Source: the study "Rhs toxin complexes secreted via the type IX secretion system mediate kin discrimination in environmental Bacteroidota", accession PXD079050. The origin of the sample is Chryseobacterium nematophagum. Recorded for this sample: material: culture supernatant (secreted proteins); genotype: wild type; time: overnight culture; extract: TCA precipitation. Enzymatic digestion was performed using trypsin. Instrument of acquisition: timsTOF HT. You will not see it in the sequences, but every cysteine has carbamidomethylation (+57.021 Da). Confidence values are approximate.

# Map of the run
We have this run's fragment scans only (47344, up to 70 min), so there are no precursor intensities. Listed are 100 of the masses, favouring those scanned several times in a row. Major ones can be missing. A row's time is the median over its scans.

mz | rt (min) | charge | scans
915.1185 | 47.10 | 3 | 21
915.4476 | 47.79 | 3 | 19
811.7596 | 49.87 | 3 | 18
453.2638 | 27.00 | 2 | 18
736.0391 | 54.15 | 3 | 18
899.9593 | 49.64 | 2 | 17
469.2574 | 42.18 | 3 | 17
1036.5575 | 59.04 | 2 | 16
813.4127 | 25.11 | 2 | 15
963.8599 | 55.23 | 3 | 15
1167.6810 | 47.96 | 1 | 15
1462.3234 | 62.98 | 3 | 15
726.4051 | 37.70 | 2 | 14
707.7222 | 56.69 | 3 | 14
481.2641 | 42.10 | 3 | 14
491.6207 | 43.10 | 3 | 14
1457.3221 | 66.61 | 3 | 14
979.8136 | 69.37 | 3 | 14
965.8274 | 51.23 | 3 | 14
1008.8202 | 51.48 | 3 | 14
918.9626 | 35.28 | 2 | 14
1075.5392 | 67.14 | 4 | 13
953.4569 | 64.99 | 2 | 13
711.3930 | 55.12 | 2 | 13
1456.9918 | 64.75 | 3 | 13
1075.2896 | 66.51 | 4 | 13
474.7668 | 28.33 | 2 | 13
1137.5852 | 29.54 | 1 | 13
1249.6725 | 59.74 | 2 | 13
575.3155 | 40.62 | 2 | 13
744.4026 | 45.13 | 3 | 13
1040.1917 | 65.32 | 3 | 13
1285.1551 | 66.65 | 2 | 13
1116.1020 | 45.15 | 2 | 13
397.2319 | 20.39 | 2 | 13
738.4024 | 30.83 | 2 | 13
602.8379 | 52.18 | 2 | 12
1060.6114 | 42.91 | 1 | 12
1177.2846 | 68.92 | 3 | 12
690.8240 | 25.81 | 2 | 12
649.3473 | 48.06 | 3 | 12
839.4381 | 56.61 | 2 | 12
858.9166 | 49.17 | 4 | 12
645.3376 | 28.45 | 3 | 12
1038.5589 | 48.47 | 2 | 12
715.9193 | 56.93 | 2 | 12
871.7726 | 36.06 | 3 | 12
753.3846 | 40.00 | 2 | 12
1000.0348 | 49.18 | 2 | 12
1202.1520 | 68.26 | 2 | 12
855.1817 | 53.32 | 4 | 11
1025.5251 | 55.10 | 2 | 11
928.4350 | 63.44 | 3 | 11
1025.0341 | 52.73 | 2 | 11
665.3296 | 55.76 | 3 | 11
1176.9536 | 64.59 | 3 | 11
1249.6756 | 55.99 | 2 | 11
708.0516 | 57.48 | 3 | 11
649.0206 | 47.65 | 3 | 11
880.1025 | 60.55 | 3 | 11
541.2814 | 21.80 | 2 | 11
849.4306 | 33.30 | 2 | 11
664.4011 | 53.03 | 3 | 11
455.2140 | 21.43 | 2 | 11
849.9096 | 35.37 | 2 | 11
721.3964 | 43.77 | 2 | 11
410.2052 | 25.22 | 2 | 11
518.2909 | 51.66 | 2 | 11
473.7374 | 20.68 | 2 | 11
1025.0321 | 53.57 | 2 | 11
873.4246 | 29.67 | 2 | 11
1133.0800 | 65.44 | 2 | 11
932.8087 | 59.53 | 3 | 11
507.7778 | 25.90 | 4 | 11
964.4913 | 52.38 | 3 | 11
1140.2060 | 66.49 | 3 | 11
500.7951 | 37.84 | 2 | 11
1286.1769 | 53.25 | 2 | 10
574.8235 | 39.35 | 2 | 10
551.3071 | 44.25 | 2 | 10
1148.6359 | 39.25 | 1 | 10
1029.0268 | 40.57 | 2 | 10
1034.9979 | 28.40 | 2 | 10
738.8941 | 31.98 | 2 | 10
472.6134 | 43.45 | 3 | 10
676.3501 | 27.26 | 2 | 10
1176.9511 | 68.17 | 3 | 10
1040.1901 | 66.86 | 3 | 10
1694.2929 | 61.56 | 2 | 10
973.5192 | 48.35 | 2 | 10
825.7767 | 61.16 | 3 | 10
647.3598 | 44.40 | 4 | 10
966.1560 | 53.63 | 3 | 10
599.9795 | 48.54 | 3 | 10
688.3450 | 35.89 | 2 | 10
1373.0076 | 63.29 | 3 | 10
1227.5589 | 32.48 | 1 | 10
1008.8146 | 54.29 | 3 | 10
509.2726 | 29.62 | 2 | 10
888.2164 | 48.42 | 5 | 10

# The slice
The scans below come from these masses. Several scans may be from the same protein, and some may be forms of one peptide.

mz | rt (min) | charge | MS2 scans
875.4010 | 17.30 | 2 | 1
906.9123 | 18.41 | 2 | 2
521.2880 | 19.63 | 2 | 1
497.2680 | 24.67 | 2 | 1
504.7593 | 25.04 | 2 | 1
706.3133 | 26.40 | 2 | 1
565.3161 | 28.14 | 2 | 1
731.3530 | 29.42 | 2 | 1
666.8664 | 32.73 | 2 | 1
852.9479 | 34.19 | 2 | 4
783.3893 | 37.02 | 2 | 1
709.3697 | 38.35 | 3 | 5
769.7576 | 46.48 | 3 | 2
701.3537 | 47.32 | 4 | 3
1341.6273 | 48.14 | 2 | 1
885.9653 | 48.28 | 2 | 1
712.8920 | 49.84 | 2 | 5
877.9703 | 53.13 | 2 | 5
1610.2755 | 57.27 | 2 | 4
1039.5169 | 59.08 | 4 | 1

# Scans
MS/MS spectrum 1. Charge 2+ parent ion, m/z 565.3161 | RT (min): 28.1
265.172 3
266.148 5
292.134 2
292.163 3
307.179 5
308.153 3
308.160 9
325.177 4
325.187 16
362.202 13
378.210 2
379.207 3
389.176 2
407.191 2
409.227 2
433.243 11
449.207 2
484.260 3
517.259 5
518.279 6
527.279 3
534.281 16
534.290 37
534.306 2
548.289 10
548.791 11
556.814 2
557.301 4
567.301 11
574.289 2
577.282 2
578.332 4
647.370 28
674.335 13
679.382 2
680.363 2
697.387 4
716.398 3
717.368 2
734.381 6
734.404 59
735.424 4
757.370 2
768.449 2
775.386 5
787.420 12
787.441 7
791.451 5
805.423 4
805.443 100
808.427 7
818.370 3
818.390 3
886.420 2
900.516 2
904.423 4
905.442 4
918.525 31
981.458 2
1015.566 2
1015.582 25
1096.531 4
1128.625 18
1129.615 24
Ranked matches:
* NPIASITASQK | firm
Protein: Thiol-activated cytolysin (D1632_04095, A0A3M7LHV7)
Fragment assignments:
265.172 3 = ?
266.148 5 = ?
292.134 2 = ?
292.163 3 = ?
307.179 5 = b3-H2O
308.153 3 = ?
308.160 9 = b3-NH3
325.177 4 = ?
325.187 16 = b3
362.202 13 = y3
378.210 2 = b4-H2O
379.207 3 = ?
389.176 2 = ?
407.191 2 = ?
409.227 2 = ?
433.243 11 = y4
449.207 2 = ?
484.260 3 = ?
517.259 5 = y5-NH3
518.279 6 = ?
527.279 3 = ?
534.281 16 = ?
534.290 37 = y5
534.306 2 = ?
548.289 10 = ?
548.791 11 = ?
556.814 2 = ?
557.301 4 = ?
567.301 11 = ?
574.289 2 = ?
577.282 2 = ?
578.332 4 = b6-H2O
647.370 28 = y6
674.335 13 = ?
679.382 2 = b7-H2O
680.363 2 = b7-NH3
697.387 4 = b7
716.398 3 = y7-H2O
717.368 2 = y7-NH3
734.381 6 = ?
734.404 59 = y7
735.424 4 = ?
757.370 2 = ?
768.449 2 = ?
775.386 5 = ?
787.420 12 = ?
787.441 7 = y8-H2O
791.451 5 = ?
805.423 4 = ?
805.443 100 = y8
808.427 7 = ?
818.370 3 = ?
818.390 3 = ?
886.420 2 = ?
900.516 2 = y9-H2O
904.423 4 = ?
905.442 4 = ?
918.525 31 = y9
981.458 2 = ?
1015.566 2 = ?
1015.582 25 = y10
1096.531 4 = ?
1128.625 18 = ?
1129.615 24 = precursor

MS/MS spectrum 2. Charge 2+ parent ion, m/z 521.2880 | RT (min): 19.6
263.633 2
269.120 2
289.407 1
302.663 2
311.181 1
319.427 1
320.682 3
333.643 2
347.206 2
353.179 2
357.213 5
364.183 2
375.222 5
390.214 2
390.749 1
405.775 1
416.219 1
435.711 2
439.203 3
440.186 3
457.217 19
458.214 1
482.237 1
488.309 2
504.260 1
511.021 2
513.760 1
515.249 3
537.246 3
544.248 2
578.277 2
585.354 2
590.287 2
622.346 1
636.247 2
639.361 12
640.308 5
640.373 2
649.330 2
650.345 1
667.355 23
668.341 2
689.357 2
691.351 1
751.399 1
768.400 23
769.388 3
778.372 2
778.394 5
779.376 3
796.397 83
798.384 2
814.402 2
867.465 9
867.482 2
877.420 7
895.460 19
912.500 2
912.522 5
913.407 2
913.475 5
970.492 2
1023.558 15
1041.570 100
Ranked matches:
* EGRNPIEVK | firm
Protein: Thiol-activated cytolysin (D1632_04095, A0A3M7LHV7)
Fragment assignments:
263.633 2 = ?
269.120 2 = b5-NH3++
289.407 1 = ?
302.663 2 = ?
311.181 1 = ?
319.427 1 = ?
320.682 3 = ?
333.643 2 = ?
347.206 2 = ?
353.179 2 = ?
357.213 5 = y3-H2O
364.183 2 = ?
375.222 5 = y3
390.214 2 = ?
390.749 1 = ?
405.775 1 = ?
416.219 1 = ?
435.711 2 = ?
439.203 3 = b4-H2O
440.186 3 = b4-NH3
457.217 19 = b4
458.214 1 = ?
482.237 1 = ?
488.309 2 = y4
504.260 1 = ?
511.021 2 = ?
513.760 1 = ?
515.249 3 = ?
537.246 3 = b5-NH3
544.248 2 = ?
578.277 2 = ?
585.354 2 = y5
590.287 2 = ?
622.346 1 = ?
636.247 2 = ?
639.361 12 = a6
640.308 5 = ?
640.373 2 = ?
649.330 2 = b6-H2O
650.345 1 = ?
667.355 23 = b6
668.341 2 = ?
689.357 2 = ?
691.351 1 = ?
751.399 1 = ?
768.400 23 = a7
769.388 3 = ?
778.372 2 = ?
778.394 5 = b7-H2O
779.376 3 = b7-NH3
796.397 83 = b7
798.384 2 = ?
814.402 2 = ?
867.465 9 = a8
867.482 2 = ?
877.420 7 = ?
895.460 19 = b8
912.500 2 = ?
912.522 5 = y8
913.407 2 = ?
913.475 5 = ?
970.492 2 = ?
1023.558 15 = ?
1041.570 100 = precursor

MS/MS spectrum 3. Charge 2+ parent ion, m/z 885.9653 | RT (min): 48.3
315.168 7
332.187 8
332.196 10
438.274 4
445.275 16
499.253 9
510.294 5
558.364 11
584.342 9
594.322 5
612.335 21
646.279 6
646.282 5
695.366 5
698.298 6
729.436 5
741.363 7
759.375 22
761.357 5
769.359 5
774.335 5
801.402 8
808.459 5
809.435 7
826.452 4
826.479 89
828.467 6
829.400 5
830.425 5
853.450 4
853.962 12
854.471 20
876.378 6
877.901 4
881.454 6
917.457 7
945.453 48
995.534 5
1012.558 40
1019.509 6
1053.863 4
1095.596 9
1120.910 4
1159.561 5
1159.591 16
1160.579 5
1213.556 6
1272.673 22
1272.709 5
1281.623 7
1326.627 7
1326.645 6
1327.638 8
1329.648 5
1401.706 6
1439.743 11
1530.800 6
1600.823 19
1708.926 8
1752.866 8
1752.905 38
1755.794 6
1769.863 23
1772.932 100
Ranked matches:
* LGAGAELM(ox)WPGNIIQGK | firm
Protein: Thiol-activated cytolysin (D1632_04095, A0A3M7LHV7)
Fragment assignments:
315.168 7 = y3-NH3
332.187 8 = ?
332.196 10 = y3
438.274 4 = ?
445.275 16 = y4
499.253 9 = b6
510.294 5 = ?
558.364 11 = y5
584.342 9 = a7
594.322 5 = b7-H2O
612.335 21 = b7
646.279 6 = ?
646.282 5 = ?
695.366 5 = ?
698.298 6 = ?
729.436 5 = y7
741.363 7 = b8-H2O
759.375 22 = b8
761.357 5 = ?
769.359 5 = ?
774.335 5 = ?
801.402 8 = ?
808.459 5 = ?
809.435 7 = ?
826.452 4 = ?
826.479 89 = y8
828.467 6 = ?
829.400 5 = ?
830.425 5 = ?
853.450 4 = ?
853.962 12 = precursor-CH4SO++
854.471 20 = precursor-CH4SO++ isotope
876.378 6 = ?
877.901 4 = ?
881.454 6 = b9-CH4SO
917.457 7 = a9
945.453 48 = b9
995.534 5 = y9-NH3
1012.558 40 = y9
1019.509 6 = ?
1053.863 4 = ?
1095.596 9 = y10-CH4SO
1120.910 4 = ?
1159.561 5 = ?
1159.591 16 = y10
1160.579 5 = ?
1213.556 6 = b12
1272.673 22 = y11
1272.709 5 = ?
1281.623 7 = ?
1326.627 7 = ?
1326.645 6 = b13
1327.638 8 = b13 isotope
1329.648 5 = ?
1401.706 6 = y12
1439.743 11 = b14
1530.800 6 = ?
1600.823 19 = y15
1708.926 8 = ?
1752.866 8 = ?
1752.905 38 = ?
1755.794 6 = ?
1769.863 23 = ?
1772.932 100 = ?

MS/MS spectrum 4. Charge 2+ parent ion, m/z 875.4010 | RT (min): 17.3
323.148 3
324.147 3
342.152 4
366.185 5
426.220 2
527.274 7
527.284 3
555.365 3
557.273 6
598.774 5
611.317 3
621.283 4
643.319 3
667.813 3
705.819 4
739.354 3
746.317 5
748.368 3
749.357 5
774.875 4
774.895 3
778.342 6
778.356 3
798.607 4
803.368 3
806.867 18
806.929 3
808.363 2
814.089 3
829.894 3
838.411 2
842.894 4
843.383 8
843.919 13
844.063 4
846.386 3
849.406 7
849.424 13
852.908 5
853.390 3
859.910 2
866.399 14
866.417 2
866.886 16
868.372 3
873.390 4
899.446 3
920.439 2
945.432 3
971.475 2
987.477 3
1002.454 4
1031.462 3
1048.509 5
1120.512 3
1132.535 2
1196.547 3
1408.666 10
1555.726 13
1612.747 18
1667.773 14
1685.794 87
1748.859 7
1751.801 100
Ranked matches:
* HGFGGVM(ox)QATHGQHNR | firm
Protein: Large ribosomal subunit protein uL3 (rplC, A0A3M7LG11)
Fragment assignments:
323.148 3 = internal-HGQ
324.147 3 = b3-H2O
342.152 4 = b3
366.185 5 = ?
426.220 2 = y3
527.274 7 = ?
527.284 3 = ?
555.365 3 = ?
557.273 6 = ?
598.774 5 = b12++
611.317 3 = ?
621.283 4 = ?
643.319 3 = ?
667.813 3 = y12-NH3++
705.819 4 = ?
739.354 3 = ?
746.317 5 = ?
748.368 3 = y6
749.357 5 = ?
774.875 4 = y15-CH4SO++
774.895 3 = ?
778.342 6 = ?
778.356 3 = y14++
798.607 4 = ?
803.368 3 = ?
806.867 18 = y15++
806.929 3 = ?
808.363 2 = ?
814.089 3 = ?
829.894 3 = ?
838.411 2 = ?
842.894 4 = ?
843.383 8 = ?
843.919 13 = ?
844.063 4 = ?
846.386 3 = ?
849.406 7 = y7
849.424 13 = ?
852.908 5 = ?
853.390 3 = ?
859.910 2 = ?
866.399 14 = precursor-H2O++
866.417 2 = ?
866.886 16 = precursor-NH3++
868.372 3 = ?
873.390 4 = ?
899.446 3 = ?
920.439 2 = y8
945.432 3 = ?
971.475 2 = ?
987.477 3 = ?
1002.454 4 = b10
1031.462 3 = y9-NH3
1048.509 5 = y9
1120.512 3 = ?
1132.535 2 = b12-CH4SO
1196.547 3 = b12
1408.666 10 = y13
1555.726 13 = y14
1612.747 18 = y15
1667.773 14 = ?
1685.794 87 = ?
1748.859 7 = ?
1751.801 100 = ?

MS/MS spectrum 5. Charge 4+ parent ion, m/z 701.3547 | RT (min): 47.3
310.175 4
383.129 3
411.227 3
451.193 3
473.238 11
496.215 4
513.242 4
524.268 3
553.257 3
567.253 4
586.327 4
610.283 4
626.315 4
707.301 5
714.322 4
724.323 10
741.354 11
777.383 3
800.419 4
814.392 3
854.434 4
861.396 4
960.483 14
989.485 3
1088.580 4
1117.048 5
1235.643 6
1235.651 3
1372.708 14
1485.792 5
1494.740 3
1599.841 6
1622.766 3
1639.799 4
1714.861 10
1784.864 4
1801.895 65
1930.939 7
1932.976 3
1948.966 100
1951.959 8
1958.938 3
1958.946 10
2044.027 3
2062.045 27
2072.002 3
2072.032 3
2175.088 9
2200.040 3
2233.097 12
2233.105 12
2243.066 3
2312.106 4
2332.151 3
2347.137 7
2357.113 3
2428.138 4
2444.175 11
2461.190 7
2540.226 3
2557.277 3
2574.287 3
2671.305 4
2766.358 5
Ranked matches:
* IDLNNGNIFSDNIHFKPNYIYYK | firm
Protein: Thiol-activated cytolysin (D1632_04095, A0A3M7LHV7)
Fragment assignments:
310.175 4 = y2
383.129 3 = ?
411.227 3 = ?
451.193 3 = ?
473.238 11 = y3
496.215 4 = ?
513.242 4 = ?
524.268 3 = ?
553.257 3 = b5-NH3
567.253 4 = ?
586.327 4 = y4
610.283 4 = b6-NH3
626.315 4 = ?
707.301 5 = ?
714.322 4 = ?
724.323 10 = b7-NH3
741.354 11 = b7
777.383 3 = b20+++
800.419 4 = y12++
814.392 3 = ?
854.434 4 = b8
861.396 4 = ?
960.483 14 = y7
989.485 3 = ?
1088.580 4 = y8
1117.048 5 = y18++
1235.643 6 = y9
1235.651 3 = ?
1372.708 14 = y10
1485.792 5 = y11
1494.740 3 = ?
1599.841 6 = y12
1622.766 3 = ?
1639.799 4 = ?
1714.861 10 = y13
1784.864 4 = y14-NH3
1801.895 65 = y14
1930.939 7 = y15-H2O
1932.976 3 = ?
1948.966 100 = y15
1951.959 8 = ?
1958.938 3 = ?
1958.946 10 = ?
2044.027 3 = y16-H2O
2062.045 27 = y16
2072.002 3 = ?
2072.032 3 = ?
2175.088 9 = ?
2200.040 3 = b19-NH3
2233.097 12 = ?
2233.105 12 = y18
2243.066 3 = ?
2312.106 4 = ?
2332.151 3 = ?
2347.137 7 = y19
2357.113 3 = ?
2428.138 4 = ?
2444.175 11 = y20-NH3
2461.190 7 = y20
2540.226 3 = ?
2557.277 3 = y21-NH3
2574.287 3 = y21
2671.305 4 = y22-H2O
2766.358 5 = ?

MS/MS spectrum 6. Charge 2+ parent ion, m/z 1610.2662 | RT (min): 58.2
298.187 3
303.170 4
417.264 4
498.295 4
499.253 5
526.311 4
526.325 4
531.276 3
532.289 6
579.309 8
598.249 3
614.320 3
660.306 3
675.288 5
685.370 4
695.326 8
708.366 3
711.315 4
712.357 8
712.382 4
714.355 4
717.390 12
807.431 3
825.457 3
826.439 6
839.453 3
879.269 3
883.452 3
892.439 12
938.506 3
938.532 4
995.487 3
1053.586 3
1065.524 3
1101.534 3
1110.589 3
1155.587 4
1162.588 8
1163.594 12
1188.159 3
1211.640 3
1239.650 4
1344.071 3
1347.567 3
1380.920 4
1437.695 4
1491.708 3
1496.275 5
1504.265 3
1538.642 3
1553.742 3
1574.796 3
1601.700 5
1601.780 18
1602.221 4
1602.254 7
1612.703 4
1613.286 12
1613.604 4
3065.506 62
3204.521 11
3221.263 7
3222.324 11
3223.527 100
Ranked matches:
* VQ(deam)NALGQIIN(deam)GYYDSGTNFPANYSIDVQR | speculative
* VQNALGQ(deam)IIN(deam)GYYDSGTNFPANYSIDVQR | speculative
* VQN(deam)ALGQIIN(deam)GYYDSGTNFPANYSIDVQR | speculative
Protein: Thiol-activated cytolysin (D1632_04095, A0A3M7LHV7), if the peptide is right
Fragment assignments under the best match:
298.187 3 = ?
303.170 4 = ?
417.264 4 = ?
498.295 4 = ?
499.253 5 = y4-H2O
526.311 4 = ?
526.325 4 = ?
531.276 3 = ?
532.289 6 = ?
579.309 8 = ?
598.249 3 = ?
614.320 3 = ?
660.306 3 = ?
675.288 5 = ?
685.370 4 = ?
695.326 8 = b7-NH3
708.366 3 = ?
711.315 4 = ?
712.357 8 = b7
712.382 4 = ?
714.355 4 = ?
717.390 12 = y6
807.431 3 = b8-H2O
825.457 3 = b8
826.439 6 = ?
839.453 3 = ?
879.269 3 = ?
883.452 3 = ?
892.439 12 = ?
938.506 3 = ?
938.532 4 = b9
995.487 3 = ?
1053.586 3 = ?
1065.524 3 = y9
1101.534 3 = ?
1110.589 3 = b11
1155.587 4 = ?
1162.588 8 = y10
1163.594 12 = ?
1188.159 3 = ?
1211.640 3 = ?
1239.650 4 = ?
1344.071 3 = ?
1347.567 3 = ?
1380.920 4 = ?
1437.695 4 = ?
1491.708 3 = ?
1496.275 5 = ?
1504.265 3 = ?
1538.642 3 = ?
1553.742 3 = ?
1574.796 3 = ?
1601.700 5 = ?
1601.780 18 = precursor-NH3++
1602.221 4 = ?
1602.254 7 = ?
1612.703 4 = ?
1613.286 12 = ?
1613.604 4 = ?
3065.506 62 = ?
3204.521 11 = ?
3221.263 7 = ?
3222.324 11 = ?
3223.527 100 = ?

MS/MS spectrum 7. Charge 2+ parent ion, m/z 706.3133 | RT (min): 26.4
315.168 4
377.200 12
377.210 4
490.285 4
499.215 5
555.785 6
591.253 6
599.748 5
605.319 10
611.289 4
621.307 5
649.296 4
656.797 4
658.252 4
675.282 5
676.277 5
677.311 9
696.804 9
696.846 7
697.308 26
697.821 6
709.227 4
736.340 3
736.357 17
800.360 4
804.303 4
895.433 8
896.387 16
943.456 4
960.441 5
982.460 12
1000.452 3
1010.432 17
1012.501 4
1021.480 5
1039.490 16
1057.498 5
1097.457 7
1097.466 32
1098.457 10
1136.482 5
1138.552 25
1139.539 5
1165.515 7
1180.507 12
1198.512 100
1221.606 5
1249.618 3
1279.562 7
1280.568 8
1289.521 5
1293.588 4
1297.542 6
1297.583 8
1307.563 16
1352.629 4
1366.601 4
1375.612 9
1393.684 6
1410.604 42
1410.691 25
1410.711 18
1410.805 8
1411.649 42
Ranked matches:
* NVTSNCMDITEK | firm
Protein: Thiol-activated cytolysin (D1632_04095, A0A3M7LHV7)
Fragment assignments:
315.168 4 = b3
377.200 12 = y3
377.210 4 = ?
490.285 4 = y4
499.215 5 = b5-NH3
555.785 6 = ?
591.253 6 = y10-NH3++
599.748 5 = ?
605.319 10 = y5
611.289 4 = ?
621.307 5 = ?
649.296 4 = y11++
656.797 4 = ?
658.252 4 = b6-H2O
675.282 5 = ?
676.277 5 = b6
677.311 9 = ?
696.804 9 = ?
696.846 7 = ?
697.308 26 = precursor-H2O++
697.821 6 = ?
709.227 4 = ?
736.340 3 = ?
736.357 17 = y6
800.360 4 = ?
804.303 4 = ?
895.433 8 = ?
896.387 16 = y7
943.456 4 = ?
960.441 5 = ?
982.460 12 = ?
1000.452 3 = ?
1010.432 17 = y8
1012.501 4 = ?
1021.480 5 = ?
1039.490 16 = ?
1057.498 5 = ?
1097.457 7 = y9
1097.466 32 = ?
1098.457 10 = ?
1136.482 5 = b10
1138.552 25 = ?
1139.539 5 = ?
1165.515 7 = ?
1180.507 12 = y10-H2O
1198.512 100 = y10
1221.606 5 = ?
1249.618 3 = ?
1279.562 7 = y11-H2O
1280.568 8 = y11-NH3
1289.521 5 = ?
1293.588 4 = ?
1297.542 6 = ?
1297.583 8 = y11
1307.563 16 = ?
1352.629 4 = ?
1366.601 4 = ?
1375.612 9 = ?
1393.684 6 = ?
1410.604 42 = ?
1410.691 25 = ?
1410.711 18 = ?
1410.805 8 = ?
1411.649 42 = ?

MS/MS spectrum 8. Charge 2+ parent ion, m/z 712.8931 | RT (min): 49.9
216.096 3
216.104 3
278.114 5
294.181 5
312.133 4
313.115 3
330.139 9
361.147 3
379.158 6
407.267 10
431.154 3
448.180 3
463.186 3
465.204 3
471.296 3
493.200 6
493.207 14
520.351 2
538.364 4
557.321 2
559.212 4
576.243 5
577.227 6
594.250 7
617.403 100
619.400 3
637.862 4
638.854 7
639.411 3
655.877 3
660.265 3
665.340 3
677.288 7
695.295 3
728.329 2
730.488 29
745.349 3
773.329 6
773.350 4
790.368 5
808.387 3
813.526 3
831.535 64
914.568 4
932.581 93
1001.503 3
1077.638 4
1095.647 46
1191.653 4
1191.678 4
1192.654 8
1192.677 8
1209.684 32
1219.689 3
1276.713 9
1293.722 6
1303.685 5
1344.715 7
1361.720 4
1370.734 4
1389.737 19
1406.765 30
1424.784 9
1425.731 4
Ranked matches:
* NTNYTTLPLLFK | firm
Protein: Thiol-activated cytolysin (D1632_04095, A0A3M7LHV7)
Fragment assignments:
216.096 3 = b2
216.104 3 = ?
278.114 5 = internal-NY
294.181 5 = y2
312.133 4 = b3-H2O
313.115 3 = b3-NH3
330.139 9 = b3
361.147 3 = ?
379.158 6 = ?
407.267 10 = y3
431.154 3 = ?
448.180 3 = ?
463.186 3 = ?
465.204 3 = ?
471.296 3 = internal-PLLF
493.200 6 = ?
493.207 14 = b4
520.351 2 = y4
538.364 4 = ?
557.321 2 = ?
559.212 4 = ?
576.243 5 = b5-H2O
577.227 6 = b5-NH3
594.250 7 = b5
617.403 100 = y5
619.400 3 = ?
637.862 4 = ?
638.854 7 = ?
639.411 3 = ?
655.877 3 = y11++
660.265 3 = ?
665.340 3 = ?
677.288 7 = b6-H2O
695.295 3 = b6
728.329 2 = ?
730.488 29 = y6
745.349 3 = ?
773.329 6 = ?
773.350 4 = ?
790.368 5 = b7-H2O
808.387 3 = b7
813.526 3 = y7-H2O
831.535 64 = y7
914.568 4 = y8-H2O
932.581 93 = y8
1001.503 3 = b9-NH3
1077.638 4 = y9-H2O
1095.647 46 = y9
1191.653 4 = ?
1191.678 4 = y10-H2O
1192.654 8 = y10-NH3
1192.677 8 = ?
1209.684 32 = y10
1219.689 3 = ?
1276.713 9 = ?
1293.722 6 = y11-NH3
1303.685 5 = ?
1344.715 7 = ?
1361.720 4 = ?
1370.734 4 = ?
1389.737 19 = ?
1406.765 30 = ?
1424.784 9 = precursor
1425.731 4 = ?

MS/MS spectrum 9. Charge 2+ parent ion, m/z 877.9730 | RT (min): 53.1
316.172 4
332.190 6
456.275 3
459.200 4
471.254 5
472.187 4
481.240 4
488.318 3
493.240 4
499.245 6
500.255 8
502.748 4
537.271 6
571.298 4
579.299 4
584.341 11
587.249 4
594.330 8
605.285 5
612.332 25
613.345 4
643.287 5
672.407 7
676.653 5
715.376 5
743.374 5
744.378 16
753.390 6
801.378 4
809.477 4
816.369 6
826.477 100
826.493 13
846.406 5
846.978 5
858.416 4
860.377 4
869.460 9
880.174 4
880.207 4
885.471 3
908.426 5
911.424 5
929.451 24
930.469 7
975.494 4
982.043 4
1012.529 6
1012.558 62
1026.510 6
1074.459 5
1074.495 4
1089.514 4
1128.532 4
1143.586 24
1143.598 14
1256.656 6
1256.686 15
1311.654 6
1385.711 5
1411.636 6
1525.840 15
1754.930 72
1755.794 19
Against scan 3, the neutral mass is about 15.98 Da lighter. The peaks in common include that scan's b6, b7, y3, y8 and y9. Moved by the same mass: scan 3's b8 to 743.374, b9 to 929.451, y10 to 1143.598, y11 to 1256.686, y12 to 1385.711.
Ranked matches:
* LGAGAELMWPGNIIQGK | firm
Protein: Thiol-activated cytolysin (D1632_04095, A0A3M7LHV7)
Fragment assignments:
316.172 4 = ?
332.190 6 = y3
456.275 3 = ?
459.200 4 = ?
471.254 5 = a6
472.187 4 = ?
481.240 4 = b6-H2O
488.318 3 = ?
493.240 4 = ?
499.245 6 = b6
500.255 8 = ?
502.748 4 = ?
537.271 6 = ?
571.298 4 = ?
579.299 4 = ?
584.341 11 = a7
587.249 4 = ?
594.330 8 = b7-H2O
605.285 5 = ?
612.332 25 = b7
613.345 4 = ?
643.287 5 = ?
672.407 7 = y6
676.653 5 = ?
715.376 5 = a8
743.374 5 = b8
744.378 16 = ?
753.390 6 = ?
801.378 4 = ?
809.477 4 = ?
816.369 6 = ?
826.477 100 = y8
826.493 13 = ?
846.406 5 = ?
846.978 5 = ?
858.416 4 = ?
860.377 4 = ?
869.460 9 = precursor-NH3++
880.174 4 = ?
880.207 4 = ?
885.471 3 = ?
908.426 5 = ?
911.424 5 = ?
929.451 24 = b9
930.469 7 = ?
975.494 4 = ?
982.043 4 = ?
1012.529 6 = ?
1012.558 62 = y9
1026.510 6 = b10
1074.459 5 = ?
1074.495 4 = ?
1089.514 4 = ?
1128.532 4 = ?
1143.586 24 = ?
1143.598 14 = y10
1256.656 6 = ?
1256.686 15 = y11
1311.654 6 = ?
1385.711 5 = y12
1411.636 6 = ?
1525.840 15 = ?
1754.930 72 = precursor
1755.794 19 = ?

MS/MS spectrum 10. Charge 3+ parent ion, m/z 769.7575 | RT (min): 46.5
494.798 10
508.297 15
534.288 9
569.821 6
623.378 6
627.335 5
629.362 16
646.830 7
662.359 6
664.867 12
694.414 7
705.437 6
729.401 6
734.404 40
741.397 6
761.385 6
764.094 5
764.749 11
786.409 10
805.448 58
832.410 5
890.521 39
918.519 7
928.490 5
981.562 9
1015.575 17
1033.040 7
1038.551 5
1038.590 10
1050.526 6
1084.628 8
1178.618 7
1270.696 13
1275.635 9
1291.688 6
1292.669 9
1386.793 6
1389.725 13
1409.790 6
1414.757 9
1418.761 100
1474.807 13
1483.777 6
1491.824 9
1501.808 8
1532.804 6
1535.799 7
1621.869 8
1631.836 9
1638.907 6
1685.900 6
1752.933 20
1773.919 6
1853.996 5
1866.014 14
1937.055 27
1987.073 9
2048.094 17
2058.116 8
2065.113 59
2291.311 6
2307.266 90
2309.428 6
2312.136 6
Relative to scan 1, the neutral mass is about 1177.63 Da heavier. Recurring here: that scan's y5, y7, y8, y9 and y10.
Ranked matches:
* LEQALNFAYKNPIASITASQK | firm
Protein: Thiol-activated cytolysin (D1632_04095, A0A3M7LHV7)
Fragment assignments:
494.798 10 = ?
508.297 15 = y10++
534.288 9 = y5
569.821 6 = ?
623.378 6 = ?
627.335 5 = ?
629.362 16 = y12++
646.830 7 = b11++
662.359 6 = ?
664.867 12 = ?
694.414 7 = ?
705.437 6 = ?
729.401 6 = ?
734.404 40 = y7
741.397 6 = ?
761.385 6 = ?
764.094 5 = ?
764.749 11 = ?
786.409 10 = ?
805.448 58 = y8
832.410 5 = ?
890.521 39 = ?
918.519 7 = y9
928.490 5 = ?
981.562 9 = ?
1015.575 17 = y10
1033.040 7 = y19++
1038.551 5 = ?
1038.590 10 = ?
1050.526 6 = b9
1084.628 8 = ?
1178.618 7 = b10
1270.696 13 = ?
1275.635 9 = b11-NH3
1291.688 6 = ?
1292.669 9 = b11
1386.793 6 = ?
1389.725 13 = b12
1409.790 6 = ?
1414.757 9 = ?
1418.761 100 = ?
1474.807 13 = y14-NH3
1483.777 6 = ?
1491.824 9 = y14
1501.808 8 = ?
1532.804 6 = ?
1535.799 7 = ?
1621.869 8 = y15-NH3
1631.836 9 = ?
1638.907 6 = y15
1685.900 6 = ?
1752.933 20 = y16
1773.919 6 = b16
1853.996 5 = ?
1866.014 14 = y17
1937.055 27 = y18
1987.073 9 = ?
2048.094 17 = y19-NH3
2058.116 8 = ?
2065.113 59 = y19
2291.311 6 = ?
2307.266 90 = ?
2309.428 6 = ?
2312.136 6 = ?
Likely interfering peptide: VKVQHIANPPADGSSIAYTLVK (3+, m/z 770.09): 623.378 -> y5, 694.414 -> y6, 705.437 -> b6, 890.521 -> b8, 981.562 -> y9, 1038.590 -> y10, 1084.628 -> b10, 1270.696 -> b12, 1418.761 -> y14, 1532.804 -> y15, 1685.900 -> b17

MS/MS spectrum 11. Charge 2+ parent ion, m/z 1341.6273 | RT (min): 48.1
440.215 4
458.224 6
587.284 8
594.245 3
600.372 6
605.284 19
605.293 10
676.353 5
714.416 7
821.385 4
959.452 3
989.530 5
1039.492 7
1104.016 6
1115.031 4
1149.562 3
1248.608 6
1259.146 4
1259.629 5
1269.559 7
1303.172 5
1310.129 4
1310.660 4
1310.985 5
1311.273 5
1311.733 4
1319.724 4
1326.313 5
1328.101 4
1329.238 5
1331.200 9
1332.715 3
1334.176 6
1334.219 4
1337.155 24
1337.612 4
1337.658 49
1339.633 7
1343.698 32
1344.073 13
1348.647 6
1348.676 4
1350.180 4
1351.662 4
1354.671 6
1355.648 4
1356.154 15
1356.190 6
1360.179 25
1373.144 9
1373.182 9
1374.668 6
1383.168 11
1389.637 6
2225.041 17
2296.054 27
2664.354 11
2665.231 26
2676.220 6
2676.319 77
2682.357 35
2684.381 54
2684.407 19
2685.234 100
Ranked matches:
* GESIAFPYDTNSM(ox)QFTYNGSPLVK | good
Protein: Thiol-activated cytolysin (D1632_04095, A0A3M7LHV7)
Fragment assignments:
440.215 4 = b5-H2O
458.224 6 = b5
587.284 8 = b6-H2O
594.245 3 = ?
600.372 6 = y6
605.284 19 = ?
605.293 10 = b6
676.353 5 = ?
714.416 7 = y7
821.385 4 = ?
959.452 3 = ?
989.530 5 = ?
1039.492 7 = y18++
1104.016 6 = y19-H2O++
1115.031 4 = ?
1149.562 3 = ?
1248.608 6 = y22++
1259.146 4 = ?
1259.629 5 = ?
1269.559 7 = ?
1303.172 5 = ?
1310.129 4 = ?
1310.660 4 = ?
1310.985 5 = ?
1311.273 5 = ?
1311.733 4 = ?
1319.724 4 = ?
1326.313 5 = ?
1328.101 4 = ?
1329.238 5 = ?
1331.200 9 = ?
1332.715 3 = ?
1334.176 6 = ?
1334.219 4 = ?
1337.155 24 = ?
1337.612 4 = ?
1337.658 49 = ?
1339.633 7 = ?
1343.698 32 = ?
1344.073 13 = ?
1348.647 6 = ?
1348.676 4 = ?
1350.180 4 = ?
1351.662 4 = ?
1354.671 6 = ?
1355.648 4 = ?
1356.154 15 = ?
1356.190 6 = ?
1360.179 25 = ?
1373.144 9 = ?
1373.182 9 = ?
1374.668 6 = ?
1383.168 11 = ?
1389.637 6 = ?
2225.041 17 = y19
2296.054 27 = y20
2664.354 11 = ?
2665.231 26 = ?
2676.220 6 = ?
2676.319 77 = ?
2682.357 35 = ?
2684.381 54 = ?
2684.407 19 = ?
2685.234 100 = ?

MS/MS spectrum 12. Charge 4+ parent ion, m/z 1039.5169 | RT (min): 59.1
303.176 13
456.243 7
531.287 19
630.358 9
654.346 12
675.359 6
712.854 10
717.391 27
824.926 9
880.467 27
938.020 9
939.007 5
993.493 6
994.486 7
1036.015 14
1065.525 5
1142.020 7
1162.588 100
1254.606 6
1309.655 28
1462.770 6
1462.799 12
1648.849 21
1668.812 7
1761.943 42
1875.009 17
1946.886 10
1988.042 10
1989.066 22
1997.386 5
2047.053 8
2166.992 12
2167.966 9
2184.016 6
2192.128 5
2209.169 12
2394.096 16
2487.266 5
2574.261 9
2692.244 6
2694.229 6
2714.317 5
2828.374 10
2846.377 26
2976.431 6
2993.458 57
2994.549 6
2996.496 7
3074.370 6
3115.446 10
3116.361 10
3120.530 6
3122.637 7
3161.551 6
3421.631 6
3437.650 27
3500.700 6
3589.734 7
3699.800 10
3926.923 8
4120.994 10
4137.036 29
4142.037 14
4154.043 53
Ranked matches:
* TIENPTPGKVQNALGQIINGYYDSGTNFPANYSIDVQR | good
Protein: Thiol-activated cytolysin (D1632_04095, A0A3M7LHV7)
Fragment assignments:
303.176 13 = y2
456.243 7 = internal-IDVQ
531.287 19 = ?
630.358 9 = y5
654.346 12 = ?
675.359 6 = ?
712.854 10 = ?
717.391 27 = y6
824.926 9 = b16++
880.467 27 = y7
938.020 9 = b18++
939.007 5 = ?
993.493 6 = ?
994.486 7 = y8
1036.015 14 = ?
1065.525 5 = y9
1142.020 7 = ?
1162.588 100 = y10
1254.606 6 = ?
1309.655 28 = y11
1462.770 6 = ?
1462.799 12 = ?
1648.849 21 = b16
1668.812 7 = y15
1761.943 42 = b17
1875.009 17 = b18
1946.886 10 = y17
1988.042 10 = ?
1989.066 22 = b19
1997.386 5 = ?
2047.053 8 = ?
2166.992 12 = y19
2167.966 9 = ?
2184.016 6 = ?
2192.128 5 = b21-NH3
2209.169 12 = b21
2394.096 16 = y21
2487.266 5 = b23
2574.261 9 = b24
2692.244 6 = y24
2694.229 6 = ?
2714.317 5 = b26-H2O
2828.374 10 = b27-H2O
2846.377 26 = b27
2976.431 6 = b28-NH3
2993.458 57 = b28
2994.549 6 = ?
2996.496 7 = ?
3074.370 6 = ?
3115.446 10 = ?
3116.361 10 = ?
3120.530 6 = ?
3122.637 7 = ?
3161.551 6 = b30
3421.631 6 = b32-NH3
3437.650 27 = ?
3500.700 6 = ?
3589.734 7 = ?
3699.800 10 = ?
3926.923 8 = ?
4120.994 10 = ?
4137.036 29 = ?
4142.037 14 = ?
4154.043 53 = ?

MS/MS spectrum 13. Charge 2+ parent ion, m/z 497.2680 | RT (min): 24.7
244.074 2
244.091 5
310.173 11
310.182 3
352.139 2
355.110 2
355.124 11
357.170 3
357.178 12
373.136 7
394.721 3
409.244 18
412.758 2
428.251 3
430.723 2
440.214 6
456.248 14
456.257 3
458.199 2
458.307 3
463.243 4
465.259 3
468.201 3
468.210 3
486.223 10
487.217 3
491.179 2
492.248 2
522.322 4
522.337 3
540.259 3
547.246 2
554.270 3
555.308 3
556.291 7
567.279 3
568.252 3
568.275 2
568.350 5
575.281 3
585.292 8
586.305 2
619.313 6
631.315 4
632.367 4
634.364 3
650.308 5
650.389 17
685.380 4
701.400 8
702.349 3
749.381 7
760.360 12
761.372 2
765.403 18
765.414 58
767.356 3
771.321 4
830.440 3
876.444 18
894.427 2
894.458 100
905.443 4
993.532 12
Ranked matches:
* VEDQIVYK | firm
Protein: Thiol-activated cytolysin (D1632_04095, A0A3M7LHV7)
Fragment assignments:
244.074 2 = ?
244.091 5 = internal-DQ
310.173 11 = y2
310.182 3 = ?
352.139 2 = ?
355.110 2 = ?
355.124 11 = internal-EDQ-H2O
357.170 3 = ?
357.178 12 = internal-DQI
373.136 7 = internal-EDQ
394.721 3 = ?
409.244 18 = y3
412.758 2 = ?
428.251 3 = ?
430.723 2 = ?
440.214 6 = ?
456.248 14 = internal-DQIV
456.257 3 = ?
458.199 2 = ?
458.307 3 = ?
463.243 4 = ?
465.259 3 = ?
468.201 3 = ?
468.210 3 = ?
486.223 10 = internal-EDQI
487.217 3 = ?
491.179 2 = ?
492.248 2 = ?
522.322 4 = y4
522.337 3 = ?
540.259 3 = ?
547.246 2 = ?
554.270 3 = ?
555.308 3 = ?
556.291 7 = ?
567.279 3 = b5-H2O
568.252 3 = b5-NH3
568.275 2 = ?
568.350 5 = ?
575.281 3 = ?
585.292 8 = b5
586.305 2 = ?
619.313 6 = ?
631.315 4 = ?
632.367 4 = ?
634.364 3 = ?
650.308 5 = ?
650.389 17 = y5
685.380 4 = ?
701.400 8 = ?
702.349 3 = ?
749.381 7 = ?
760.360 12 = ?
761.372 2 = ?
765.403 18 = ?
765.414 58 = y6
767.356 3 = ?
771.321 4 = ?
830.440 3 = ?
876.444 18 = y7-H2O
894.427 2 = ?
894.458 100 = y7
905.443 4 = ?
993.532 12 = precursor

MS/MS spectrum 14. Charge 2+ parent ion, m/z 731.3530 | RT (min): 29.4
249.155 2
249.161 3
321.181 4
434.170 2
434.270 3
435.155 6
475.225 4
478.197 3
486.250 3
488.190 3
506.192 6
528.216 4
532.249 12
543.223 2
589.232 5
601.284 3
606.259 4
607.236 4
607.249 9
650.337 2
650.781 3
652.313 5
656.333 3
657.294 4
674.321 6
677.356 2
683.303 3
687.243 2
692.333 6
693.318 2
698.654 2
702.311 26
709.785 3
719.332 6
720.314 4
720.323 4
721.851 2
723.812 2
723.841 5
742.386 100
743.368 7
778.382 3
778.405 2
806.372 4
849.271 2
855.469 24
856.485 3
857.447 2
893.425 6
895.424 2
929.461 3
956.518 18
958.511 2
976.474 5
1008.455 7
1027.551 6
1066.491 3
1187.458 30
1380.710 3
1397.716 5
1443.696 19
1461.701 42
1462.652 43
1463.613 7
Ranked matches:
* TGQM(ox)ATIPIGDEGR | good
Protein: Thiol-activated cytolysin (D1632_04095, A0A3M7LHV7)
Fragment assignments:
249.155 2 = ?
249.161 3 = ?
321.181 4 = ?
434.170 2 = b4
434.270 3 = ?
435.155 6 = ?
475.225 4 = ?
478.197 3 = ?
486.250 3 = ?
488.190 3 = b5-NH3
506.192 6 = ?
528.216 4 = ?
532.249 12 = ?
543.223 2 = ?
589.232 5 = b6-NH3
601.284 3 = ?
606.259 4 = b6
607.236 4 = ?
607.249 9 = ?
650.337 2 = ?
650.781 3 = ?
652.313 5 = y12++
656.333 3 = ?
657.294 4 = ?
674.321 6 = ?
677.356 2 = ?
683.303 3 = ?
687.243 2 = ?
692.333 6 = ?
693.318 2 = ?
698.654 2 = ?
702.311 26 = b7-NH3
709.785 3 = ?
719.332 6 = b7
720.314 4 = ?
720.323 4 = ?
721.851 2 = ?
723.812 2 = ?
723.841 5 = ?
742.386 100 = ?
743.368 7 = y7
778.382 3 = ?
778.405 2 = ?
806.372 4 = ?
849.271 2 = ?
855.469 24 = ?
856.485 3 = ?
857.447 2 = ?
893.425 6 = ?
895.424 2 = ?
929.461 3 = b9
956.518 18 = ?
958.511 2 = ?
976.474 5 = ?
1008.455 7 = ?
1027.551 6 = ?
1066.491 3 = ?
1187.458 30 = ?
1380.710 3 = ?
1397.716 5 = ?
1443.696 19 = ?
1461.701 42 = precursor
1462.652 43 = ?
1463.613 7 = ?

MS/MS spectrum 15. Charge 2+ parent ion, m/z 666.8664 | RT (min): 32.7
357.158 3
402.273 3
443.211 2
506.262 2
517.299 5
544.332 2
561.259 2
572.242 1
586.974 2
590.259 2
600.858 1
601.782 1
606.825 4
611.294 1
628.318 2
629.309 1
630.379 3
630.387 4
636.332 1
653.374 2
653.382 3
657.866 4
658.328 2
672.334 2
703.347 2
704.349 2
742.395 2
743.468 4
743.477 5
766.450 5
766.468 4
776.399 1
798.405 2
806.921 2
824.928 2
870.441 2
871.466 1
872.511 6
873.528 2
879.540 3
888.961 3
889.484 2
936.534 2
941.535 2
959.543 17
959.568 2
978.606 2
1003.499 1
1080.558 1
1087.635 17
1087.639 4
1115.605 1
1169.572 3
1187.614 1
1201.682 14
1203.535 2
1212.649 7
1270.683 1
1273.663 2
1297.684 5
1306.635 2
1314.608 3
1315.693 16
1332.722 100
Ranked matches:
* MNKSELIDAIAK | firm
Protein: HU family DNA-binding protein (D1631_06595, A0A3M7L9K9)
Fragment assignments:
357.158 3 = b3-NH3
402.273 3 = y4
443.211 2 = b4-H2O
506.262 2 = ?
517.299 5 = y5
544.332 2 = ?
561.259 2 = ?
572.242 1 = ?
586.974 2 = ?
590.259 2 = b5
600.858 1 = ?
601.782 1 = ?
606.825 4 = ?
611.294 1 = ?
628.318 2 = ?
629.309 1 = ?
630.379 3 = y6
630.387 4 = ?
636.332 1 = ?
653.374 2 = ?
653.382 3 = ?
657.866 4 = precursor-H2O++
658.328 2 = ?
672.334 2 = ?
703.347 2 = b6
704.349 2 = ?
742.395 2 = ?
743.468 4 = y7
743.477 5 = ?
766.450 5 = ?
766.468 4 = ?
776.399 1 = ?
798.405 2 = ?
806.921 2 = ?
824.928 2 = ?
870.441 2 = ?
871.466 1 = ?
872.511 6 = y8
873.528 2 = ?
879.540 3 = ?
888.961 3 = ?
889.484 2 = ?
936.534 2 = ?
941.535 2 = y9-H2O
959.543 17 = y9
959.568 2 = ?
978.606 2 = ?
1003.499 1 = ?
1080.558 1 = ?
1087.635 17 = y10
1087.639 4 = ?
1115.605 1 = ?
1169.572 3 = ?
1187.614 1 = ?
1201.682 14 = y11
1203.535 2 = ?
1212.649 7 = ?
1270.683 1 = ?
1273.663 2 = ?
1297.684 5 = ?
1306.635 2 = ?
1314.608 3 = ?
1315.693 16 = ?
1332.722 100 = precursor

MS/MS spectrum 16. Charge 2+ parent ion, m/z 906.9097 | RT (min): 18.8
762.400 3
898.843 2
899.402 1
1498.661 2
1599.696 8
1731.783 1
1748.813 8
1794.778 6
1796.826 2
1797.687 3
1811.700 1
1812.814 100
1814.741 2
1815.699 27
Ranked matches:
* NVTSNCM(ox)DITEKQEK | tentative
Protein: Thiol-activated cytolysin (D1632_04095, A0A3M7LHV7), if the peptide is right
Fragment assignments:
762.400 3 = y6
898.843 2 = ?
899.402 1 = ?
1498.661 2 = y12
1599.696 8 = y13
1731.783 1 = ?
1748.813 8 = ?
1794.778 6 = ?
1796.826 2 = ?
1797.687 3 = ?
1811.700 1 = ?
1812.814 100 = precursor
1814.741 2 = ?
1815.699 27 = ?

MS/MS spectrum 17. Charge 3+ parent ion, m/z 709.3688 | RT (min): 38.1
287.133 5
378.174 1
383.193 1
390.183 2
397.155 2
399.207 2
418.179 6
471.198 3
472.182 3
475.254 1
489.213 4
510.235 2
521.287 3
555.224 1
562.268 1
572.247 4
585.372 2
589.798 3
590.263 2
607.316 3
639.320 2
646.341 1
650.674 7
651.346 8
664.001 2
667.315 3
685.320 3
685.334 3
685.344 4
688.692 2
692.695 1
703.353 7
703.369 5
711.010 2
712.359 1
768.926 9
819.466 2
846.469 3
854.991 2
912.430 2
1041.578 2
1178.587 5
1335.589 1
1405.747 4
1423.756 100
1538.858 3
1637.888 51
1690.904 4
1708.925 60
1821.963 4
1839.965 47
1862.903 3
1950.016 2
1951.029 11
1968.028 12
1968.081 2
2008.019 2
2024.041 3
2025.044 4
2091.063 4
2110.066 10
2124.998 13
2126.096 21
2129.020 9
Ranked matches:
* TGQMATIPIGDEGRNPIEVK | firm
Protein: Thiol-activated cytolysin (D1632_04095, A0A3M7LHV7)
Fragment assignments:
287.133 5 = b3
378.174 1 = ?
383.193 1 = internal-PIGD
390.183 2 = a4
397.155 2 = ?
399.207 2 = ?
418.179 6 = b4
471.198 3 = b5-H2O
472.182 3 = b5-NH3
475.254 1 = ?
489.213 4 = b5
510.235 2 = ?
521.287 3 = y9++
555.224 1 = ?
562.268 1 = a6
572.247 4 = b6-H2O
585.372 2 = y5
589.798 3 = ?
590.263 2 = b6
607.316 3 = y11++
639.320 2 = ?
646.341 1 = ?
650.674 7 = ?
651.346 8 = ?
664.001 2 = ?
667.315 3 = ?
685.320 3 = ?
685.334 3 = b7-H2O
685.344 4 = ?
688.692 2 = ?
692.695 1 = ?
703.353 7 = b7
703.369 5 = precursor-H2O+++
711.010 2 = ?
712.359 1 = ?
768.926 9 = y14++
819.466 2 = ?
846.469 3 = ?
854.991 2 = ?
912.430 2 = ?
1041.578 2 = y9
1178.587 5 = ?
1335.589 1 = ?
1405.747 4 = y13-H2O
1423.756 100 = y13
1538.858 3 = ?
1637.888 51 = y15
1690.904 4 = y16-H2O
1708.925 60 = y16
1821.963 4 = y17-H2O
1839.965 47 = y17
1862.903 3 = b18-H2O
1950.016 2 = y18-H2O
1951.029 11 = y18-NH3
1968.028 12 = y18
1968.081 2 = ?
2008.019 2 = y19-NH3
2024.041 3 = ?
2025.044 4 = y19
2091.063 4 = ?
2110.066 10 = ?
2124.998 13 = ?
2126.096 21 = precursor
2129.020 9 = ?

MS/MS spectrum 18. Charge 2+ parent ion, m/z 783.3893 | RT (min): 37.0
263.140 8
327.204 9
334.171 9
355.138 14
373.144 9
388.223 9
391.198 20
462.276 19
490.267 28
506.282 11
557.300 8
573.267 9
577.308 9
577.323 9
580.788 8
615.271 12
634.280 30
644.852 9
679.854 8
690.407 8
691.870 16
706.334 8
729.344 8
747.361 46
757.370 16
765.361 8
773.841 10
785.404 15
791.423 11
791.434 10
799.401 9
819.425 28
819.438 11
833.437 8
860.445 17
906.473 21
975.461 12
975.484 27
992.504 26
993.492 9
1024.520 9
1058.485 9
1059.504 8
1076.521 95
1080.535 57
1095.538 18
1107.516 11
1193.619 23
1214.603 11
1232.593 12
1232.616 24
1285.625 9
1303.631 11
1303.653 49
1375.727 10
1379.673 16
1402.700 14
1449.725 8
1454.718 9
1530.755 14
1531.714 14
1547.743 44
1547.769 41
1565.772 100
Ranked matches:
* YVAGVTDIIKNNSGD | firm
Protein: PorT family protein (D1632_11100, A0A3M7LDX3)
Fragment assignments:
263.140 8 = b2
327.204 9 = internal-VAGV
334.171 9 = b3
355.138 14 = ?
373.144 9 = internal-NNSG
388.223 9 = ?
391.198 20 = b4
462.276 19 = ?
490.267 28 = b5
506.282 11 = ?
557.300 8 = ?
573.267 9 = ?
577.308 9 = ?
577.323 9 = ?
580.788 8 = ?
615.271 12 = ?
634.280 30 = y6
644.852 9 = b12++
679.854 8 = b13-NH3++
690.407 8 = ?
691.870 16 = ?
706.334 8 = b7
729.344 8 = y7-H2O
747.361 46 = y7
757.370 16 = ?
765.361 8 = ?
773.841 10 = ?
785.404 15 = ?
791.423 11 = ?
791.434 10 = a8
799.401 9 = ?
819.425 28 = b8
819.438 11 = ?
833.437 8 = ?
860.445 17 = y8
906.473 21 = ?
975.461 12 = ?
975.484 27 = y9
992.504 26 = ?
993.492 9 = ?
1024.520 9 = ?
1058.485 9 = ?
1059.504 8 = y10-NH3
1076.521 95 = y10
1080.535 57 = ?
1095.538 18 = ?
1107.516 11 = ?
1193.619 23 = ?
1214.603 11 = y12-H2O
1232.593 12 = ?
1232.616 24 = y12
1285.625 9 = y13-H2O
1303.631 11 = ?
1303.653 49 = y13
1375.727 10 = b13
1379.673 16 = ?
1402.700 14 = y14
1449.725 8 = ?
1454.718 9 = ?
1530.755 14 = ?
1531.714 14 = ?
1547.743 44 = ?
1547.769 41 = ?
1565.772 100 = precursor

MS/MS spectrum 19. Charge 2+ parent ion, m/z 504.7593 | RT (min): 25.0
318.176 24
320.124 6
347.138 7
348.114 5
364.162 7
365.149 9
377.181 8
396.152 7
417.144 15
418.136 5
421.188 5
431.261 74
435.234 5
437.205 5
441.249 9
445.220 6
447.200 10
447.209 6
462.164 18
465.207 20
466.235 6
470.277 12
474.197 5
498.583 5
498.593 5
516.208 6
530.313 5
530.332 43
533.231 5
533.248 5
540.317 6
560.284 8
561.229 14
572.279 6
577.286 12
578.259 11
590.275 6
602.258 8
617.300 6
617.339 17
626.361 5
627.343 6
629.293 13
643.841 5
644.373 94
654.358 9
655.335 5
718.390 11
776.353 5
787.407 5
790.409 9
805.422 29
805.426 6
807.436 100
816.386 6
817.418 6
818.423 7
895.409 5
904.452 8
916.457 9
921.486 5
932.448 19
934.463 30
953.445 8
Ranked matches:
* SNYNVLGNK | firm
Protein: PorT family protein (D1632_11100, A0A3M7LDX3)
Fragment assignments:
318.176 24 = y3
320.124 6 = ?
347.138 7 = b3-H2O
348.114 5 = ?
364.162 7 = ?
365.149 9 = b3
377.181 8 = internal-YNV
396.152 7 = ?
417.144 15 = ?
418.136 5 = ?
421.188 5 = ?
431.261 74 = y4
435.234 5 = ?
437.205 5 = ?
441.249 9 = ?
445.220 6 = ?
447.200 10 = ?
447.209 6 = ?
462.164 18 = b4-NH3
465.207 20 = ?
466.235 6 = ?
470.277 12 = ?
474.197 5 = ?
498.583 5 = ?
498.593 5 = ?
516.208 6 = ?
530.313 5 = ?
530.332 43 = y5
533.231 5 = ?
533.248 5 = ?
540.317 6 = ?
560.284 8 = ?
561.229 14 = b5-NH3
572.279 6 = ?
577.286 12 = ?
578.259 11 = b5
590.275 6 = ?
602.258 8 = ?
617.300 6 = ?
617.339 17 = ?
626.361 5 = ?
627.343 6 = y6-NH3
629.293 13 = ?
643.841 5 = ?
644.373 94 = y6
654.358 9 = ?
655.335 5 = ?
718.390 11 = ?
776.353 5 = ?
787.407 5 = ?
790.409 9 = y7-NH3
805.422 29 = ?
805.426 6 = ?
807.436 100 = y7
816.386 6 = ?
817.418 6 = ?
818.423 7 = ?
895.409 5 = ?
904.452 8 = y8-NH3
916.457 9 = ?
921.486 5 = y8
932.448 19 = ?
934.463 30 = ?
953.445 8 = ?

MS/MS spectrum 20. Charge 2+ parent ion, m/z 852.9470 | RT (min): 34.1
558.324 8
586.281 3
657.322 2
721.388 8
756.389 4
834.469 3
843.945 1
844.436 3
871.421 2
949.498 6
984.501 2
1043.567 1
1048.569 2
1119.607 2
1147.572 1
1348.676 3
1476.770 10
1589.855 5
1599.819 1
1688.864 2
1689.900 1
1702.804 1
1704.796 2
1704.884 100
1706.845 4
Ranked matches: not identified
Part of the spectrum fits: NLKNDAVDIYPSQVK (2+, m/z 852.45): 558.324 -> y5, 721.388 -> y6, 834.469 -> y7, 949.498 -> y8, 1048.569 -> y9, 1119.607 -> y10, 1348.676 -> y12, 1476.770 -> y13, 1589.855 -> y14

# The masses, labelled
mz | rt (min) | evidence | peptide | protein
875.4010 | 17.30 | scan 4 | HGFGGVM(ox)QATHGQHNR | rplC
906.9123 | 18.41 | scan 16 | NVTSNCM(ox)DITEKQEK (uncertain) | Thiol-activated cytolysin (A0A3M7LHV7), if the peptide is right
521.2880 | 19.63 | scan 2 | EGRNPIEVK | Thiol-activated cytolysin (A0A3M7LHV7)
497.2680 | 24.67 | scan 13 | VEDQIVYK | Thiol-activated cytolysin (A0A3M7LHV7)
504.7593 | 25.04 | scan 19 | SNYNVLGNK | PorT family protein (A0A3M7LDX3)
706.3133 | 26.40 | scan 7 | NVTSNCMDITEK | Thiol-activated cytolysin (A0A3M7LHV7)
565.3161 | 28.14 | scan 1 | NPIASITASQK | Thiol-activated cytolysin (A0A3M7LHV7)
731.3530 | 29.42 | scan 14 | TGQM(ox)ATIPIGDEGR | Thiol-activated cytolysin (A0A3M7LHV7)
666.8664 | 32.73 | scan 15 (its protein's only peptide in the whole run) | MNKSELIDAIAK | HU family DNA-binding protein (A0A3M7L9K9) (rests on one peptide)
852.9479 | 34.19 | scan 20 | unknown | -
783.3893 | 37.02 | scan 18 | YVAGVTDIIKNNSGD | PorT family protein (A0A3M7LDX3)
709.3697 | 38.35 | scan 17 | TGQMATIPIGDEGRNPIEVK | Thiol-activated cytolysin (A0A3M7LHV7)
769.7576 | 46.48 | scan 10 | LEQALNFAYKNPIASITASQK | Thiol-activated cytolysin (A0A3M7LHV7)
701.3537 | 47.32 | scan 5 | IDLNNGNIFSDNIHFKPNYIYYK | Thiol-activated cytolysin (A0A3M7LHV7)
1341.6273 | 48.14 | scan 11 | GESIAFPYDTNSM(ox)QFTYNGSPLVK | Thiol-activated cytolysin (A0A3M7LHV7)
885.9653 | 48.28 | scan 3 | LGAGAELM(ox)WPGNIIQGK | Thiol-activated cytolysin (A0A3M7LHV7)
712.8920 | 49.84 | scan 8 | NTNYTTLPLLFK | Thiol-activated cytolysin (A0A3M7LHV7)
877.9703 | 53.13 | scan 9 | LGAGAELMWPGNIIQGK | Thiol-activated cytolysin (A0A3M7LHV7)
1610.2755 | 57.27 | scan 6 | VQ(deam)NALGQIIN(deam)GYYDSGTNFPANYSIDVQR (only a guess) | Thiol-activated cytolysin (A0A3M7LHV7), if the peptide is right
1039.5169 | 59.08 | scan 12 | TIENPTPGKVQNALGQIINGYYDSGTNFPANYSIDVQR | Thiol-activated cytolysin (A0A3M7LHV7)

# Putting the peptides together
- Scans 1, 2, 3, 5, 7, 8, 9, 10, 11, 12, 13, 14 and 17: 12 peptides of Thiol-activated cytolysin (D1632_04095, A0A3M7LHV7). These scans cover residues 63-74, 85-101, 105-124, 139-176, 284-304, 379-386, 399-410 and 425-471 of its 528 residues. Scans 6 and 16 may belong here too.
- Scans 18 and 19: 2 peptides of PorT family protein (D1632_11100, A0A3M7LDX3). These scans cover residues 88-96 and 181-195 of its 210 residues.